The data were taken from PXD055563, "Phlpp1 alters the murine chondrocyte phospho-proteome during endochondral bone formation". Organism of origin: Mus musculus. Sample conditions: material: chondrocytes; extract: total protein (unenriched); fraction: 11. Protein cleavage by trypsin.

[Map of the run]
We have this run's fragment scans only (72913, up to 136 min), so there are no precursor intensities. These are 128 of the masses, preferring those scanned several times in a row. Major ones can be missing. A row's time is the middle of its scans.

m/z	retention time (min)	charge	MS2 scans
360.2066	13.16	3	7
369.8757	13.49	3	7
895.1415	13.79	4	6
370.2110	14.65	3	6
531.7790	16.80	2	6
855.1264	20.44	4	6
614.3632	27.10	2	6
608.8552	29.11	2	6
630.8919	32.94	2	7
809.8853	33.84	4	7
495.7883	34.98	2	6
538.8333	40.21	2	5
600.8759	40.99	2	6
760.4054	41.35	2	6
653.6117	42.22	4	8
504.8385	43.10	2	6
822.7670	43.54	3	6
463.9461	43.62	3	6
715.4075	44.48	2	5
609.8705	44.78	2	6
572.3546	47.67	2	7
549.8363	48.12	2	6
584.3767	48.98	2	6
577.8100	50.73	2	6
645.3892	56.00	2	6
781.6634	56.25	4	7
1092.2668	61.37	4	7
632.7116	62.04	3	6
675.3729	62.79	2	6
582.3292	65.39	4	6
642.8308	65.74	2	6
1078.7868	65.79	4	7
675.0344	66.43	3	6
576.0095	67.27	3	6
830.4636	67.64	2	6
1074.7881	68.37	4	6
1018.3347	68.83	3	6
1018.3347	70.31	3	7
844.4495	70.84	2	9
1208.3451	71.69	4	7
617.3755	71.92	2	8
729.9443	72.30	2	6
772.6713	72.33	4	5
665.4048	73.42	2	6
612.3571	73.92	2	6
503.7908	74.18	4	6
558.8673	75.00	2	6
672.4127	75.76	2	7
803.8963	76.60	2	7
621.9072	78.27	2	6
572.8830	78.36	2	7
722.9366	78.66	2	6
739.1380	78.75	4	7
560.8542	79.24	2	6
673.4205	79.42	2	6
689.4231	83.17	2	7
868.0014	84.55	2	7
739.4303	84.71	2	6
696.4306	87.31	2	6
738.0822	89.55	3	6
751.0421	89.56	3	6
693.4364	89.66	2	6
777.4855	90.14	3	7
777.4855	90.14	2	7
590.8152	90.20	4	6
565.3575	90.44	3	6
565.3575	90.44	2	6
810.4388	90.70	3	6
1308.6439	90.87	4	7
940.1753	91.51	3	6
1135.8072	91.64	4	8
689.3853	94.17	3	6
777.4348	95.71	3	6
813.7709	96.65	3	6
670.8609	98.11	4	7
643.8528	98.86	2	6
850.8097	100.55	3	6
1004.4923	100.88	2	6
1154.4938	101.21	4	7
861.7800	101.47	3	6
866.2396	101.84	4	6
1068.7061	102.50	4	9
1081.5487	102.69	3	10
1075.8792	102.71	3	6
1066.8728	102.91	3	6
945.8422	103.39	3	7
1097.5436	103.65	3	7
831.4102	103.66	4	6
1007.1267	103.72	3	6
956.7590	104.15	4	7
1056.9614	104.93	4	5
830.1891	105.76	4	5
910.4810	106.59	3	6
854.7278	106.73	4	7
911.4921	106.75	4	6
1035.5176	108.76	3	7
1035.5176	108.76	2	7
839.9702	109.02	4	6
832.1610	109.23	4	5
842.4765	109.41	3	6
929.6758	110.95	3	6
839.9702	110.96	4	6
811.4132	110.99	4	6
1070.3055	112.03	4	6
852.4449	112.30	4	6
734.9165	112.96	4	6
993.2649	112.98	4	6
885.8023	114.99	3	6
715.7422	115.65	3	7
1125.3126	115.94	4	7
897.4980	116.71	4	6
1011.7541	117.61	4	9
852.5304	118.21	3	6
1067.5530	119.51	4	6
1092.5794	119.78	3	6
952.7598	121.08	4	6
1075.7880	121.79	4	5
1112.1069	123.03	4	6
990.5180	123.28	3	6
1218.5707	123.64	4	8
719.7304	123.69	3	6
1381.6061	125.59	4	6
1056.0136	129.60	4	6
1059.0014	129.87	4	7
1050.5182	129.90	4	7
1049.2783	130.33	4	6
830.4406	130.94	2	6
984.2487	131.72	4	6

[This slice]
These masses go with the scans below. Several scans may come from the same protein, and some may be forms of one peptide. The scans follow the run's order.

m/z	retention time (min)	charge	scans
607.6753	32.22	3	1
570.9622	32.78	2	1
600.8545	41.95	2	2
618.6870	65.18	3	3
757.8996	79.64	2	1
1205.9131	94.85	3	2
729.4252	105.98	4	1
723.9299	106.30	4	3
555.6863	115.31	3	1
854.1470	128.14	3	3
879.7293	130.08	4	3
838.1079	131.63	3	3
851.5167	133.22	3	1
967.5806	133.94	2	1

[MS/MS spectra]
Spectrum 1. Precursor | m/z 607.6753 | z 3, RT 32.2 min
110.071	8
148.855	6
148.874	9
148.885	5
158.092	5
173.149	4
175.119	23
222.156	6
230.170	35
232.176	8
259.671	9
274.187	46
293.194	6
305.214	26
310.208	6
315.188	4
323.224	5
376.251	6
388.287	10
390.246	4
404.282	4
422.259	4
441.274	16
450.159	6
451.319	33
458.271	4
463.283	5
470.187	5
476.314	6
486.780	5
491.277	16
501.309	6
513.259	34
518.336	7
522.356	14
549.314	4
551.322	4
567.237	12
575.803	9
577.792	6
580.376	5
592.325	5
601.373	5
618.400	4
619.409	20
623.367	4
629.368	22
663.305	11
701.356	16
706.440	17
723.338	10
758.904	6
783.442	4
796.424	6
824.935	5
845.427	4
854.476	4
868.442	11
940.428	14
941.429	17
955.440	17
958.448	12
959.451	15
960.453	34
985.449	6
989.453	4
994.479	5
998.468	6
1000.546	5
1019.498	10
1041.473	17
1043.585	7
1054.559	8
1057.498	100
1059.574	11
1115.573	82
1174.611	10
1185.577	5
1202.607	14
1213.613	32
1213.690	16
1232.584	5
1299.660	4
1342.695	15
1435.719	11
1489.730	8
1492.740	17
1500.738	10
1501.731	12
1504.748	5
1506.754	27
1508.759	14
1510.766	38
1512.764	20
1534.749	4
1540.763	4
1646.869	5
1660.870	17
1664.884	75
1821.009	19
Proposed sequence: [TMTpro]-GRQPGAEDSPAK[TMTpro]
Match probability: 99%
Fragment matches:
1115.573 b8
451.319 y1
305.214 whole tag
629.368 b3-NH3
619.409 y3
1821.009 p
706.440 y4
522.356 y2
1202.607 b9
1174.611 a9
259.671 b2++
518.336 b2
501.309 b2-NH3
310.208 y3++
1000.546 b7
1185.577 b9-NH3
783.442 b5-NH3
1299.660 b10
315.188 b3-NH3++
618.400 a3
854.476 b6-NH3

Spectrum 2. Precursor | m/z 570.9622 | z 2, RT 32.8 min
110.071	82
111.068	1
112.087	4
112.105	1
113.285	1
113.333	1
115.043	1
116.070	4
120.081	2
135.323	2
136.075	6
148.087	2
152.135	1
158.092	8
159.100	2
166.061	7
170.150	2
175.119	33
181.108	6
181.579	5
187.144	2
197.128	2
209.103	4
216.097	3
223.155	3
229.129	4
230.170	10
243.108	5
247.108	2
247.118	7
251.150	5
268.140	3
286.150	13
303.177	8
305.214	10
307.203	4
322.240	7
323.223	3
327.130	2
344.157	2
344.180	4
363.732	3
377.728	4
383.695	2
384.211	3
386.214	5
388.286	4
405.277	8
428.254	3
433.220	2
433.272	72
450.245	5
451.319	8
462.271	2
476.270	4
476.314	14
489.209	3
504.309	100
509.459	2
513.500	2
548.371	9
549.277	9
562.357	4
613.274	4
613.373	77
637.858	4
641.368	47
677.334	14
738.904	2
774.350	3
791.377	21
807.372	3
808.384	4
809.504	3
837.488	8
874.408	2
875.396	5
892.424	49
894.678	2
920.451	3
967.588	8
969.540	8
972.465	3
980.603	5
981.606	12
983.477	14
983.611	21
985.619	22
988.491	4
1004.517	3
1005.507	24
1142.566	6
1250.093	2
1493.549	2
Proposed sequence: unidentified

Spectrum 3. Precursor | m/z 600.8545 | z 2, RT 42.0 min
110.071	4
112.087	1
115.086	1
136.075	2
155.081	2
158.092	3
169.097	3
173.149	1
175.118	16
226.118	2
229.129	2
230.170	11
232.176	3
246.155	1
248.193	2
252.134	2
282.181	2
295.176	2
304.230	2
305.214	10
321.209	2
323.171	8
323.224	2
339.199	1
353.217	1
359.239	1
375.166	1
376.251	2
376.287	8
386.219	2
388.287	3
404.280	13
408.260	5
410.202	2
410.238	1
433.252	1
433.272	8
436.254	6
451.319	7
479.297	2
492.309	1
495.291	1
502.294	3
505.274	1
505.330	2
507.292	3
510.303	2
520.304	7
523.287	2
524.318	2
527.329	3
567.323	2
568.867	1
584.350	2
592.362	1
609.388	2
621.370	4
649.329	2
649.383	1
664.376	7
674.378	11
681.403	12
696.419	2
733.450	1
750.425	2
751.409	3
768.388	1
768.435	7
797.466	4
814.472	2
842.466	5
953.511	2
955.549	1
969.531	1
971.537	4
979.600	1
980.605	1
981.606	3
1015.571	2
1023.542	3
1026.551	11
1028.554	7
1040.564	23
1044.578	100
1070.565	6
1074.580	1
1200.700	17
Proposed sequence: [TMTpro]-QSPGPALAR
Match probability: 99%
Fragment matches:
1200.700 p
175.118 y1
681.403 y7
674.378 b4
305.214 whole tag
433.272 b1
323.171 PGPA internal
664.376 y7-NH3
768.435 y8
520.304 b2
436.254 PGPAL internal
842.466 b6
158.092 y1-NH3
507.292 PGPALA internal
527.329 y5
751.409 y8-NH3
502.294 b2-H2O
510.303 y5-NH3
814.472 a6
750.425 y8-H2O
282.181 PAL internal
584.350 y6
567.323 y6-NH3
229.129 y2-NH3
252.134 PGP internal
226.118 GPA internal
492.309 a2
359.239 y3
353.217 PALA internal
246.155 y2
112.087 imm R-NH3
955.549 b7

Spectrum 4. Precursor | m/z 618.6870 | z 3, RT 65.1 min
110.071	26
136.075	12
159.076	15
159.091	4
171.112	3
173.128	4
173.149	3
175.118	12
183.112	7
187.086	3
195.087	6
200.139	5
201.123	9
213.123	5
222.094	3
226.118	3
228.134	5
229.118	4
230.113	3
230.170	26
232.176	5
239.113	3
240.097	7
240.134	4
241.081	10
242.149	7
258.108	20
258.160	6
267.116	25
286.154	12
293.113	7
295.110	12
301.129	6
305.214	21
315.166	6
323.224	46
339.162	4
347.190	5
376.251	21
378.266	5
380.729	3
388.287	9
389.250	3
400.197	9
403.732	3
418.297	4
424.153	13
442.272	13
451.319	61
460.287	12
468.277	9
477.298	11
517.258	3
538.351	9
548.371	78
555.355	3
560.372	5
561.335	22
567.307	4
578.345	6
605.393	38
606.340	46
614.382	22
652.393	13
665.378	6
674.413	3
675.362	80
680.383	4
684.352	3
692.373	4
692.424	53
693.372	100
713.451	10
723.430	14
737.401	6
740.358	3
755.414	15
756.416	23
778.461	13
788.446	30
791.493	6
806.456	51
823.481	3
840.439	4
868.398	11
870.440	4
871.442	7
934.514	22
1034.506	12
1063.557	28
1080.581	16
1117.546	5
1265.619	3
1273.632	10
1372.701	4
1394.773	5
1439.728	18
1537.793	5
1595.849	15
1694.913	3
Proposed sequence: [TMTpro]-ATESLQEVSGPK[TMTpro]
Match probability: 99%
Fragment matches:
693.372 b4
675.362 b4-H2O
548.371 y2
451.319 y1
692.424 y4
806.456 b5
606.340 b3
605.393 y3
788.446 b5-H2O
1063.557 b7
934.514 b6
376.251 b1
305.214 whole tag
258.108 QE internal
778.461 a5
477.298 b2
201.123 SL internal
242.149 LQ internal
183.112 SL-H2O internal
240.097 QE-H2O internal
665.378 a4
578.345 a3
791.493 y5
173.128 SL-CO internal
229.118 EV internal
230.113 QE-CO internal
674.413 y4-H2O

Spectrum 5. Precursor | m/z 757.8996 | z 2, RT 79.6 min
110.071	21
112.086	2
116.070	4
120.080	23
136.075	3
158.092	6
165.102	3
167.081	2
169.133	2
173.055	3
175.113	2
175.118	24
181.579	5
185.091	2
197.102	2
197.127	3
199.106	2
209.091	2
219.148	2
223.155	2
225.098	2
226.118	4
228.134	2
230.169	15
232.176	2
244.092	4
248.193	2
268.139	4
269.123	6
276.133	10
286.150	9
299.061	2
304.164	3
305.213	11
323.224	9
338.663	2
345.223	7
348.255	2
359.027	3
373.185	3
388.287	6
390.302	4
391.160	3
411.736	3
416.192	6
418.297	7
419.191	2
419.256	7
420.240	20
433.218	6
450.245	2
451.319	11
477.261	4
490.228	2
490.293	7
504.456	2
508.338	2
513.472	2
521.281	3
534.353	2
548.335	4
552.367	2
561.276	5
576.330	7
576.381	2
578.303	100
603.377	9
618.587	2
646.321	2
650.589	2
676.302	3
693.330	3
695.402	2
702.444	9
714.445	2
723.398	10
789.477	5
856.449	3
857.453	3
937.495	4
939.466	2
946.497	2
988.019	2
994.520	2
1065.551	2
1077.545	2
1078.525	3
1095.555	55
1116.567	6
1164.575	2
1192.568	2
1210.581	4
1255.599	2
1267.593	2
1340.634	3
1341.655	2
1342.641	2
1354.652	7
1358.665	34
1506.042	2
Proposed sequence: [TMTpro]-N[Deamidated]GVFVDGAFQR
Match probability: 99%
Fragment matches:
578.303 y5
1095.555 y10
175.118 y1
120.080 imm F
420.240 b1
305.213 whole tag
276.133 FQ internal
723.398 b4
286.150 y2-NH3
576.330 b3
158.092 y1-NH3
433.218 y3-NH3
561.276 y5-NH3
477.261 b2
937.495 b6
244.092 DGA internal
548.335 a3
521.281 y4
304.164 GVF internal
173.055 DG internal
693.330 y6
1078.525 y10-NH3
676.302 y6-NH3
391.160 DGAF internal
1077.545 y10-H2O
419.191 FVDG internal
994.520 b7
695.402 a4
450.245 y3
1065.551 b8
939.466 y8
112.086 imm R-NH3

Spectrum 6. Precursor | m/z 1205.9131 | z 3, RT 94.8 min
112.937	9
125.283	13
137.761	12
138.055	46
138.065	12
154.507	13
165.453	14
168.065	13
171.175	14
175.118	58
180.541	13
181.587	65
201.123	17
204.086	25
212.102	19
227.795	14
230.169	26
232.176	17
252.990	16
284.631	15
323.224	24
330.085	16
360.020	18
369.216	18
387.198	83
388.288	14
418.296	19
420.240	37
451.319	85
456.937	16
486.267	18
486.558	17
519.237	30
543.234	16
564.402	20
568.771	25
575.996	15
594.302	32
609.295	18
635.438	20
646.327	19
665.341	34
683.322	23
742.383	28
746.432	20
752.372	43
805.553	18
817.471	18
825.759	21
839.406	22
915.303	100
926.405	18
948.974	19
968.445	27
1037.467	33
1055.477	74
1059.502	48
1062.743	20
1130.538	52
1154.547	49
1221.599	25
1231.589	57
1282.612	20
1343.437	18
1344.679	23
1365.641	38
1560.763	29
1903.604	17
Proposed sequence: [TMTpro]-SSDASSESVQTVSQMEVQSLTATSEAANVPDR
Match probability: 99%
Fragment matches:
387.198 y3
1055.477 b8
175.118 y1
1231.589 y12
1130.538 y11
1154.547 b9
1059.502 y10
752.372 b5
1365.641 b11-H2O
665.341 b4
1037.467 b8-H2O
594.302 b3
742.383 y7
968.445 b7
1344.679 y13
839.406 b6
1282.612 b10
486.267 y4

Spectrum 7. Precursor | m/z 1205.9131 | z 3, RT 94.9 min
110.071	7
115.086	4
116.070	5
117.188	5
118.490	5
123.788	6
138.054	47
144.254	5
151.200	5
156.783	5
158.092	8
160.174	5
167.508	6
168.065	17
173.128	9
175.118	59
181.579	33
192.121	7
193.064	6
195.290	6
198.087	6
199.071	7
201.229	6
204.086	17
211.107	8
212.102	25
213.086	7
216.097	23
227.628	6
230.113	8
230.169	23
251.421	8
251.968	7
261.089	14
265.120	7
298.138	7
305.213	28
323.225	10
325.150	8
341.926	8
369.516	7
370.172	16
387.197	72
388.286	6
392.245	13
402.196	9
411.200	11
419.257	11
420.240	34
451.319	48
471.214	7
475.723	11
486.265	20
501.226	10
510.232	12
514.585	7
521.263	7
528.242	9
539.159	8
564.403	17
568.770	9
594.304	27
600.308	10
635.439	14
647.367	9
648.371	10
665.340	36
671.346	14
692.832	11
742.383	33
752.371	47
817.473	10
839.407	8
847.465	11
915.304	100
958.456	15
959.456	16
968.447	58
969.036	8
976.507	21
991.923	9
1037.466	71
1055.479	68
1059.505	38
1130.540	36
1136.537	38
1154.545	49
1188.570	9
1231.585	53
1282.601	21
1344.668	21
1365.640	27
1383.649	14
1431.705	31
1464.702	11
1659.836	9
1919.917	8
The same precursor as scan 6 and at about the same time. The peaks in common include that scan's y1, y3, y4, y7, y10, y11, y12 and y13.
Proposed sequence: [TMTpro]-SSDASSESVQTVSQMEVQSLTATSEAANVPDR
Match probability: 99%
Fragment matches:
387.197 y3
1037.466 b8-H2O
1055.479 b8
175.118 y1
968.447 b7
1231.585 y12
1154.545 b9
752.371 b5
1136.537 b9-H2O
1059.505 y10
1130.540 y11
665.340 b4
742.383 y7
1431.705 y14
305.213 whole tag
1365.640 b11-H2O
594.304 b3
212.102 QT-H2O internal
216.097 SQ internal
1282.601 b10
1344.668 y13
486.265 y4
959.456 y9 M+1
370.172 y3-NH3
958.456 y9
671.346 y6
261.089 ME internal
1383.649 b11
392.245 b1
1464.702 b12-H2O
600.308 y5
839.407 b6
230.113 QT internal
158.092 y1-NH3
213.086 PD internal
471.214 y9-NH3++
198.087 SQ-H2O internal

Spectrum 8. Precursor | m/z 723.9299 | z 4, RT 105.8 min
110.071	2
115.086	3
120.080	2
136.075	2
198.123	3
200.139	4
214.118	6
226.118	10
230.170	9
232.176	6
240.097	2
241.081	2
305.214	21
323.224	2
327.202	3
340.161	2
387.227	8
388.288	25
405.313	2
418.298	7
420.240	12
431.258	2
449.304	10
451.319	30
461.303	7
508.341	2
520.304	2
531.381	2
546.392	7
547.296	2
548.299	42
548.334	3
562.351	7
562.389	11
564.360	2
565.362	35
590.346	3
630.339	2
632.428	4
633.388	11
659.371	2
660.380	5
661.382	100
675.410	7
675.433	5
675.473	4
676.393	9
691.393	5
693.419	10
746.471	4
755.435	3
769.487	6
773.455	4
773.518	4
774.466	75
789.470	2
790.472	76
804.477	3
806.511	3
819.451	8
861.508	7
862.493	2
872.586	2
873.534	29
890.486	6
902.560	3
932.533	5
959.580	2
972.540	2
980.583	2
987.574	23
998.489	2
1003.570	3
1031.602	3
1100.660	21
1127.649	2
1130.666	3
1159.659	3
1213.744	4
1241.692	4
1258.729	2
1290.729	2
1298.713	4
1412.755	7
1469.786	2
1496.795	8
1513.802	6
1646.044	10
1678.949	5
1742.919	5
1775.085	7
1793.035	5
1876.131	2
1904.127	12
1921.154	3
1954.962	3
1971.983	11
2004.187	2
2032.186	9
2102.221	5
Proposed sequence: [TMTpro]-DQLIVNLLK[TMTpro]EEQAPQNK[TMTpro]
Match probability: 99%
Fragment matches:
661.382 b3
790.472 y4
774.466 b4
548.299 b2
565.362 y2
451.319 y1
873.534 b5
987.574 b6
305.214 whole tag
1100.660 b7
420.240 b1
1904.127 b11
633.388 a3
226.118 PQ internal
693.419 y3
1646.044 b9
2032.186 b12
676.393 y3-NH3
819.451 K[TMTpro]EEQ internal
387.227 y4-NH3++
675.410 y3-H2O
562.351 K[TMTpro]E internal
861.508 y5
1775.085 b10
546.392 LK[TMTpro] internal
214.118 VN internal
691.393 K[TMTpro]EE internal
2102.221 y13-NH3
675.433 LK[TMTpro]E internal
1793.035 y10
746.471 a4
773.518 NLLK[TMTpro] internal
1213.744 b8
198.123 PQ-CO internal
548.334 y2-NH3
804.477 LK[TMTpro]EE internal
327.202 IVN internal
340.161 PQN internal
1876.131 a11
972.540 y6-NH3
2004.187 a12
520.304 a2
959.580 a6
431.258 y5++

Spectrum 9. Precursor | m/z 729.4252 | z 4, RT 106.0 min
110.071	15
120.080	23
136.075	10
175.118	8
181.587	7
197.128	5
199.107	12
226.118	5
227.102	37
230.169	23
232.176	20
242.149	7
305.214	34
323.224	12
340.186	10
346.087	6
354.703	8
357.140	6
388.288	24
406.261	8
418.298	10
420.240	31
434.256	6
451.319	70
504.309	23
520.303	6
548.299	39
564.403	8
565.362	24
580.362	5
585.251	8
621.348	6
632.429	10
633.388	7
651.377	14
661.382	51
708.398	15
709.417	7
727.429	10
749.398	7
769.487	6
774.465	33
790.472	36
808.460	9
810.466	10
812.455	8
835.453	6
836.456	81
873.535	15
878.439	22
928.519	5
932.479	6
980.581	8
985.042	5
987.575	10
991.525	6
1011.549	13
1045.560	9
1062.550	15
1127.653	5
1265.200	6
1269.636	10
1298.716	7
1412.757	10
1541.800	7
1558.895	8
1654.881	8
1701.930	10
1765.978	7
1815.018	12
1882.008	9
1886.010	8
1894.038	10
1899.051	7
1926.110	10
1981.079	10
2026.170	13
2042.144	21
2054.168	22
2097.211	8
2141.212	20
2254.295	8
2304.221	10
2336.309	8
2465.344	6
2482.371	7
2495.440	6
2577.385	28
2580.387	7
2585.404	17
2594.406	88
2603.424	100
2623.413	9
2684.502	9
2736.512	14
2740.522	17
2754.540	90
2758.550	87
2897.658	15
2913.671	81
Against scan 8, the neutral mass is about 21.98 Da heavier. Shared peaks include scan 8's b2, b3, b4, b5, b6, y1, y2 and y4. Shifted by that mass: scan 8's b11 to 1926.110, b12 to 2054.168, y10 to 1815.018.
Proposed sequence: [TMTpro]-DQLIVNLLK[TMTpro]EEQAPQNK[TMTpro], carrying a sodium ion in place of a proton (+21.982 Da) at an undetermined site
Match probability: 90%
Fragment matches:
451.319 y1
661.382 b3
548.299 b2
790.472 y4
305.214 whole tag
774.465 b4
420.240 b1
565.362 y2
2054.168 b12
2042.144 y12
2141.212 y13
873.535 b5
2026.170 a12
1815.018 y10
1926.110 b11
987.575 b6
1701.930 y9
1269.636 y8
2254.295 y14
633.388 a3
2495.440 y16
520.303 a2
1127.653 y14++

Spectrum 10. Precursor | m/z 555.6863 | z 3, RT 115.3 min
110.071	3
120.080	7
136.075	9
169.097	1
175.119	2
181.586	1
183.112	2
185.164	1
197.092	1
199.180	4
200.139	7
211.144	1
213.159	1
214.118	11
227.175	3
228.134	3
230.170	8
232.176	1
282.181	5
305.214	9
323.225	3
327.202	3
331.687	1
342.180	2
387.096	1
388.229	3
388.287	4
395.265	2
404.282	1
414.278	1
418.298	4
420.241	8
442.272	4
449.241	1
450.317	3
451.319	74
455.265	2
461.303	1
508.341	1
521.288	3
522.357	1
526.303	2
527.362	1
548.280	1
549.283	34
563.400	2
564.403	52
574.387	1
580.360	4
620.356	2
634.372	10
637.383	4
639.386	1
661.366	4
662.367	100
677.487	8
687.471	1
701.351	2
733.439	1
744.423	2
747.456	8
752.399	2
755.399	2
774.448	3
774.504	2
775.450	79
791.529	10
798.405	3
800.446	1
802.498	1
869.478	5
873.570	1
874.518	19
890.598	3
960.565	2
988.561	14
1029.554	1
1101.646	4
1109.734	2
Proposed sequence: [TMTpro]-DQ[Deamidated]LIVNLLK[TMTpro]
Match probability: 99%
Fragment matches:
662.367 b3
775.450 b4
451.319 y1
564.403 y2
549.283 b2
874.518 b5
988.561 b6
214.118 VN internal
634.372 a3
791.529 y4
305.214 whole tag
747.456 a4
677.487 y3
420.241 b1
200.139 NL-CO internal
199.180 LI-CO internal
1101.646 b7
521.288 a2
228.134 NL internal
327.202 IVN internal
227.175 LI internal
890.598 y5
774.504 y4-NH3
960.565 a6
185.164 IV-CO internal
213.159 IV internal
873.570 y5-NH3

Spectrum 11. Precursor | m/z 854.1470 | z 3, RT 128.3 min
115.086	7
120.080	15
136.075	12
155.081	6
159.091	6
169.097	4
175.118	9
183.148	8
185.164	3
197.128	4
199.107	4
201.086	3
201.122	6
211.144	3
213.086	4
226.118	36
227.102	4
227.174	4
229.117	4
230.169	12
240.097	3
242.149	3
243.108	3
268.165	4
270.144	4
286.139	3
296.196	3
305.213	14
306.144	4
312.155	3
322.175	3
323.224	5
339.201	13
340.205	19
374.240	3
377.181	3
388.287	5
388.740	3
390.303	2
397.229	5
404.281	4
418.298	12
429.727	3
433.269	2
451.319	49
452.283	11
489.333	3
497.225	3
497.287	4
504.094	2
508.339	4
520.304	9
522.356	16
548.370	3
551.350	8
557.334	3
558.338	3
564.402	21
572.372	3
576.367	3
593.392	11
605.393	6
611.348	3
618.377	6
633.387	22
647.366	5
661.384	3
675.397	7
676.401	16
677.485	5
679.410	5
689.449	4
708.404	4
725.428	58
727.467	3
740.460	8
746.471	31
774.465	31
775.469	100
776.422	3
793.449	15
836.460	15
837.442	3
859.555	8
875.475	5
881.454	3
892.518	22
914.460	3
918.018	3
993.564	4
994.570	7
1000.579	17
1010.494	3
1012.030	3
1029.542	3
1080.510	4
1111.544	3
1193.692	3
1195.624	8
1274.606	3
Proposed sequence: [TMTpro]-FVQNVTSDLQLAAEFAAK[TMTpro]
Match probability: 99%
Fragment matches:
451.319 y1
892.518 b5
522.356 y2
120.080 imm F
793.449 b4
305.213 whole tag
593.392 y3
452.283 b1
740.460 y4
1195.624 b8
551.350 b2
679.410 b3
497.287 y7-H2O++
993.564 b6
776.422 b4-NH3
576.367 y3-NH3

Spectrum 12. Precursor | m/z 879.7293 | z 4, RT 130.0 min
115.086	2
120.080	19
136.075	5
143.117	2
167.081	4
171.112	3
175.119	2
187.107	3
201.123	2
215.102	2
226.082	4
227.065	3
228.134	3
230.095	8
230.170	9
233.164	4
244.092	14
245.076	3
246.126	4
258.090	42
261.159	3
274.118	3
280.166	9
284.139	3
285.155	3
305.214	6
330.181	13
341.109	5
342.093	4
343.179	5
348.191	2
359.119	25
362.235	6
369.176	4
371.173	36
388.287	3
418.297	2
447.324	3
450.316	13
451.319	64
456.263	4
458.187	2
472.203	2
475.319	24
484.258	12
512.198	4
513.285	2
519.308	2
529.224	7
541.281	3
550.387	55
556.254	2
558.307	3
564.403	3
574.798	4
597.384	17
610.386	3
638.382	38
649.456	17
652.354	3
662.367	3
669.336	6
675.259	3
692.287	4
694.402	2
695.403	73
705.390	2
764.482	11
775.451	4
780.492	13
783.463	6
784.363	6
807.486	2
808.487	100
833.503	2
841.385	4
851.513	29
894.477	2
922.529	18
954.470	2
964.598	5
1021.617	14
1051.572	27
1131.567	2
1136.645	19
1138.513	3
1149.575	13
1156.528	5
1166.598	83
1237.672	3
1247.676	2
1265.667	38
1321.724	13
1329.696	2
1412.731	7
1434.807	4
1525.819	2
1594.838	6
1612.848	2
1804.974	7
Proposed sequence: [TMTpro]-GLYGINEDVFLSVPC[Carbamidomethyl]ILGQN[Deamidated]GISDVVK[TMTpro]
Match probability: 99%
Fragment matches:
808.487 b5
1166.598 b8
695.403 b4
451.319 y1
550.387 y2
258.090 PC[Carbamidomethyl] internal
638.382 b3
1265.667 b9
371.173 PC[Carbamidomethyl]I internal
851.513 y5
1051.572 b7
359.119 NED internal
475.319 b2
1136.645 y8
120.080 imm F
922.529 b6
649.456 y3
244.092 NE internal
1021.617 y7
780.492 a5
1149.575 b8-NH3
330.181 FLS-H2O internal
1321.724 y10
484.258 PC[Carbamidomethyl]IL internal
764.482 y4
230.095 PC[Carbamidomethyl]-CO internal
1412.731 b10
1804.974 y14
362.235 b1
1594.838 b12-H2O
305.214 whole tag
669.336 PC[Carbamidomethyl]ILGQ internal
136.075 imm Y
964.598 y6
341.109 NED-H2O internal
1434.807 y11
226.082 NE-H2O internal
233.164 FL-CO internal
1237.672 a9
261.159 FL internal
285.155 GIN internal
245.076 ED internal
187.107 SV internal
541.281 PC[Carbamidomethyl]ILG internal
227.065 ED-H2O internal
610.386 a3
171.112 GI internal
447.324 a2
652.354 y10-H2O++
228.134 IN internal
143.117 GI-CO internal
348.191 FLS internal
201.123 LS internal
833.503 y5-H2O
215.102 DV internal
472.203 INED internal
1525.819 b11
1612.848 b12
894.477 y14-NH3++
458.187 NEDV internal

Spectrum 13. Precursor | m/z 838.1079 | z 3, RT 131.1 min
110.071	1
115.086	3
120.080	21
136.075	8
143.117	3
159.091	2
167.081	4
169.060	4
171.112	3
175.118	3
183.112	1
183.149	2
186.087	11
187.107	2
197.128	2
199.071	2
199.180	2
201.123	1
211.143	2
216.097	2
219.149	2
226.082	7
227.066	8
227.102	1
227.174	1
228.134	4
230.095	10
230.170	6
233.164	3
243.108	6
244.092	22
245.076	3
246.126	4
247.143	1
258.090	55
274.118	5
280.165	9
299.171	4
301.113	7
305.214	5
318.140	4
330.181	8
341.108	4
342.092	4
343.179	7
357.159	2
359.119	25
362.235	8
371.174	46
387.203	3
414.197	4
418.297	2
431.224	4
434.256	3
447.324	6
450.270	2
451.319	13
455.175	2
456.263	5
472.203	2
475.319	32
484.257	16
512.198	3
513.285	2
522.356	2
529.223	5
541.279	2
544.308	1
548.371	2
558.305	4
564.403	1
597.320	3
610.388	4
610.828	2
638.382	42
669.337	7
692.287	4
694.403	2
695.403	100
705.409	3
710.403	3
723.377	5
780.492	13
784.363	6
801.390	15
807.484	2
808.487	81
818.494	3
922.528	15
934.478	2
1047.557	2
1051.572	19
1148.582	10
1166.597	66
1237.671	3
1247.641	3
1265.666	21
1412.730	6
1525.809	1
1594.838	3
Against scan 12, the neutral mass is about 1003.59 Da lighter. Shared peaks include that scan's b4, b5, b6, b7, b8, b9, b10 and b11. Shifted by that mass: scan 12's y10 to 318.140 (y3 here), y11 to 431.224 (y4 here), y14 to 801.390 (y7 here).
Proposed sequence: [TMTpro]-GLYGINEDVFLSVPC[Carbamidomethyl]ILGQN
Match probability: 99%
Fragment matches:
695.403 b4
808.487 b5
1166.597 b8
258.090 PC[Carbamidomethyl] internal
371.174 PC[Carbamidomethyl]I internal
638.382 b3
475.319 b2
359.119 NED internal
244.092 y2-NH3
120.080 imm F
1265.666 b9
1051.572 b7
484.257 PC[Carbamidomethyl]IL internal
801.390 y7
922.528 b6
780.492 a5
186.087 GQ internal
1148.582 b8-H2O
230.095 PC[Carbamidomethyl]-CO internal
362.235 b1
227.066 ED-H2O internal
136.075 imm Y
669.337 PC[Carbamidomethyl]ILGQ internal
301.113 y3-NH3
243.108 y2-H2O
447.324 a2
784.363 y7-NH3
1412.730 b10
305.214 whole tag
431.224 y4
414.197 y4-NH3
341.108 NED-H2O internal
610.388 a3
299.171 LGQ internal
318.140 y3
228.134 IN internal
245.076 ED internal
143.117 GI-CO internal
1247.641 y11
1237.671 a9
171.112 GI internal
387.203 C[Carbamidomethyl]IL internal
1594.838 b12-H2O
541.279 PC[Carbamidomethyl]ILG internal
357.159 VPC[Carbamidomethyl] internal
219.149 VF-CO internal
472.203 INED internal
199.180 IL-CO internal
197.128 VP internal
187.107 SV internal
247.143 VF internal
544.308 y5
227.174 IL internal
183.112 LS-H2O internal
1525.809 b11
201.123 LS internal

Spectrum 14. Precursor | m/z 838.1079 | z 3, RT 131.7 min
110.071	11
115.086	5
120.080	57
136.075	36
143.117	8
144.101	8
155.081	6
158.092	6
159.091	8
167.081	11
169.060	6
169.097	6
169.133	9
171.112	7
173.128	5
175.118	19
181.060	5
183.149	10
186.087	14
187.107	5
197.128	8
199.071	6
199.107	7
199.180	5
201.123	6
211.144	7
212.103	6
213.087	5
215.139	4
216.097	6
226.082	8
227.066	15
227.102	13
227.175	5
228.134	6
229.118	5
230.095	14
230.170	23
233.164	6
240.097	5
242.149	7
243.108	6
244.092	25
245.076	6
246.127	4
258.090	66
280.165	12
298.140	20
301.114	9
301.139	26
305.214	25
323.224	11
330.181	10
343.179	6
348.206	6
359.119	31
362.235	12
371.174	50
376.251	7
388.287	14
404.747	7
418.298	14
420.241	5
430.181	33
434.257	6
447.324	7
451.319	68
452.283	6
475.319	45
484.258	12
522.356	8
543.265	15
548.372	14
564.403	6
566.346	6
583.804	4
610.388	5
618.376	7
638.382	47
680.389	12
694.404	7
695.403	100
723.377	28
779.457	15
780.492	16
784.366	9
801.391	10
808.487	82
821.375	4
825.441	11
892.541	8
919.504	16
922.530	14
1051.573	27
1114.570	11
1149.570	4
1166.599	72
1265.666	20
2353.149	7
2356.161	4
Same precursor as scan 13. The peaks in common include scan 13's b3, b4, b5, b6, b7, b8, b9 and y7.
Proposed sequence: [TMTpro]-GLYGINEDVFLSVPC[Carbamidomethyl]ILGQN
Match probability: 99%
Fragment matches:
695.403 b4
808.487 b5
1166.599 b8
120.080 imm F
371.174 PC[Carbamidomethyl]I internal
638.382 b3
475.319 b2
136.075 imm Y
359.119 NED internal
1051.573 b7
244.092 y2-NH3
305.214 whole tag
1265.666 b9
780.492 a5
922.530 b6
484.258 PC[Carbamidomethyl]IL internal
362.235 b1
801.391 y7
301.114 y3-NH3
784.366 y7-NH3
447.324 a2
243.108 y2-H2O
610.388 a3
1149.570 b8-NH3

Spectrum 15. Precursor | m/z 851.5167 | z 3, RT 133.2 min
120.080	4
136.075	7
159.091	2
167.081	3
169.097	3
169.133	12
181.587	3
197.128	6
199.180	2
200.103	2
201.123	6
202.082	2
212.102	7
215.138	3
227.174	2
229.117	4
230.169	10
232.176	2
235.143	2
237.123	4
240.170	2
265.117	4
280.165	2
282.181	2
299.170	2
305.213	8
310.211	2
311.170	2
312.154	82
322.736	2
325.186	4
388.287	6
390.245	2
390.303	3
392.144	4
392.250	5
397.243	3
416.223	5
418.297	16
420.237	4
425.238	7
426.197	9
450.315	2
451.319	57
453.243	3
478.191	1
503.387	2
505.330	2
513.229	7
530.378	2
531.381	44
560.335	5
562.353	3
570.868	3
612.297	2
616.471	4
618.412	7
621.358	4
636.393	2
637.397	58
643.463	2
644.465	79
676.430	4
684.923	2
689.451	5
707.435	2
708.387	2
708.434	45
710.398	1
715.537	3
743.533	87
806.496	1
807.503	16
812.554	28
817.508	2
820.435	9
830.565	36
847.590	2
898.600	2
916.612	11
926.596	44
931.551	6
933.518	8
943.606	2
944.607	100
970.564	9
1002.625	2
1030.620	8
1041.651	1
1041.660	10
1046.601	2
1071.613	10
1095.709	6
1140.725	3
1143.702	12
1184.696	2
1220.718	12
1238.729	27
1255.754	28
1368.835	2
Proposed sequence: [TMTpro]-LLIVSNPVDILTYVAWK[TMTpro]
Match probability: 99%
Fragment matches:
944.607 b6
743.533 b4
312.154 PVD internal
644.465 b3
637.397 y2
451.319 y1
708.434 y3
531.381 b2
926.596 b6-H2O
830.565 b5
812.554 b5-H2O
1255.754 b9
1238.729 b9-NH3
807.503 y4
418.297 b1
169.133 PV-CO internal
916.612 a6
1041.660 b7
1071.613 y6
970.564 y5
426.197 NPVD internal
305.213 whole tag
212.102 NP internal
425.238 PVDI internal
136.075 imm Y
197.128 PV internal
201.123 DI-CO internal
616.471 a3
265.117 TY internal
237.123 TY-CO internal
229.117 DI internal
390.303 a1
1140.725 b8
715.537 a4
215.138 LT internal
159.091 imm W
227.174 LI internal
202.082 SN internal
1184.696 y7
503.387 a2
199.180 LI-CO internal
311.170 NPV internal
1368.835 b10

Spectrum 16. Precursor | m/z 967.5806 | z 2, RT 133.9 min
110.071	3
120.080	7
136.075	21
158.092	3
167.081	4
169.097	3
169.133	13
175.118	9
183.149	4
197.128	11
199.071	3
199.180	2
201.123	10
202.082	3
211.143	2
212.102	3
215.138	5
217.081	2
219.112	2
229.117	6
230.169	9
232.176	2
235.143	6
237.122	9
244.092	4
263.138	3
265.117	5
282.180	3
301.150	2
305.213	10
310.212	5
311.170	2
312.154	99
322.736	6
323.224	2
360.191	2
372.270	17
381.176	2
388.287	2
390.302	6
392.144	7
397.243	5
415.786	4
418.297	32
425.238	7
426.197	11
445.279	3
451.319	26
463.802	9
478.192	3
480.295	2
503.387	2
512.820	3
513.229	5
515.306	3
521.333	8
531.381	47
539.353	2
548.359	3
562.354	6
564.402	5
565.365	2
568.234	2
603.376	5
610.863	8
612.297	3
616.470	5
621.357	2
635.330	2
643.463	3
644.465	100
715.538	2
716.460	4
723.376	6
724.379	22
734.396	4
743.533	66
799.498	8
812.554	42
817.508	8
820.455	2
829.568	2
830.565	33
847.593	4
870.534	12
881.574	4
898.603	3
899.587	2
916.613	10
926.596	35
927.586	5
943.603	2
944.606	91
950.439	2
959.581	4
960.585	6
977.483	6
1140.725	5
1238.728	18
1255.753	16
Compared with scan 15, the neutral mass is about 618.38 Da lighter. Recurring here: that scan's b1, b2, b3, b4, b5, b6, b8 and b9.
Proposed sequence: [TMTpro]-LLIVSNPVDILTYVA
Match probability: 99%
Fragment matches:
644.465 b3
312.154 PVD internal
944.606 b6
743.533 b4
531.381 b2
812.554 b5-H2O
926.596 b6-H2O
830.565 b5
418.297 b1
136.075 imm Y
1238.728 b9-NH3
1255.753 b9
169.133 PV-CO internal
197.128 PV internal
426.197 NPVD internal
916.613 a6
305.213 whole tag
201.123 DI-CO internal
237.122 TY-CO internal
425.238 PVDI internal
390.302 a1
235.143 YV-CO internal
229.117 DI internal
927.586 b6-NH3
616.470 a3
215.138 LT internal
265.117 TY internal
1140.725 b8
202.082 SN internal
212.102 NP internal
263.138 YV internal
715.538 a4
503.387 a2
311.170 NPV internal
301.150 VSN internal

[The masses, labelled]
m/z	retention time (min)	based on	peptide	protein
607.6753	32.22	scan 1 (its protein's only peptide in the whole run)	[TMTpro]-GRQPGAEDSPAK[TMTpro]	Sgpp1 (rests on one peptide)
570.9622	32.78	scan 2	unknown	-
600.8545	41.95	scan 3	[TMTpro]-QSPGPALAR	Foxk1
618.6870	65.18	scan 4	[TMTpro]-ATESLQEVSGPK[TMTpro]	Oxr1
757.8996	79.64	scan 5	[TMTpro]-N[Deamidated]GVFVDGAFQR	Foxk1
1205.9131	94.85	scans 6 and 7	[TMTpro]-SSDASSESVQTVSQMEVQSLTATSEAANVPDR	Oxr1
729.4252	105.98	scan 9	[TMTpro]-DQLIVNLLK[TMTpro]EEQAPQNK[TMTpro] with a sodium ion in place of a proton (+21.982 Da) (unlocalised)	Ldha
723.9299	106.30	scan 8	[TMTpro]-DQLIVNLLK[TMTpro]EEQAPQNK[TMTpro]	Ldha
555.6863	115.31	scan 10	[TMTpro]-DQ[Deamidated]LIVNLLK[TMTpro]	Ldha
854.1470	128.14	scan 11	[TMTpro]-FVQNVTSDLQLAAEFAAK[TMTpro]	Foxk1
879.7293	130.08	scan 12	[TMTpro]-GLYGINEDVFLSVPC[Carbamidomethyl]ILGQN[Deamidated]GISDVVK[TMTpro]	Ldha
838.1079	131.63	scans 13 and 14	[TMTpro]-GLYGINEDVFLSVPC[Carbamidomethyl]ILGQN	Ldha
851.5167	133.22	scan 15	[TMTpro]-LLIVSNPVDILTYVAWK[TMTpro]	Ldha
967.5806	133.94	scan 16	[TMTpro]-LLIVSNPVDILTYVA	Ldha

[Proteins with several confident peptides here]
- Scans 3, 5 and 11: 3 peptides of Forkhead box protein K1 (Foxk1, P42128). These scans cover residues 86-94, 152-162 and 254-271 of its 719 residues.
- Scans 4, 6 and 7: 2 peptides of Oxidation resistance protein 1 (Oxr1, Q4KMM3). These scans cover residues 362-393 and 420-431 of its 866 residues.
- Scans 8, 9, 10, 12, 13, 14, 15 and 16: 6 peptides of L-lactate dehydrogenase A chain (Ldha, P06151). These scans cover residues 6-22, 133-149 and 279-305 of its 332 residues.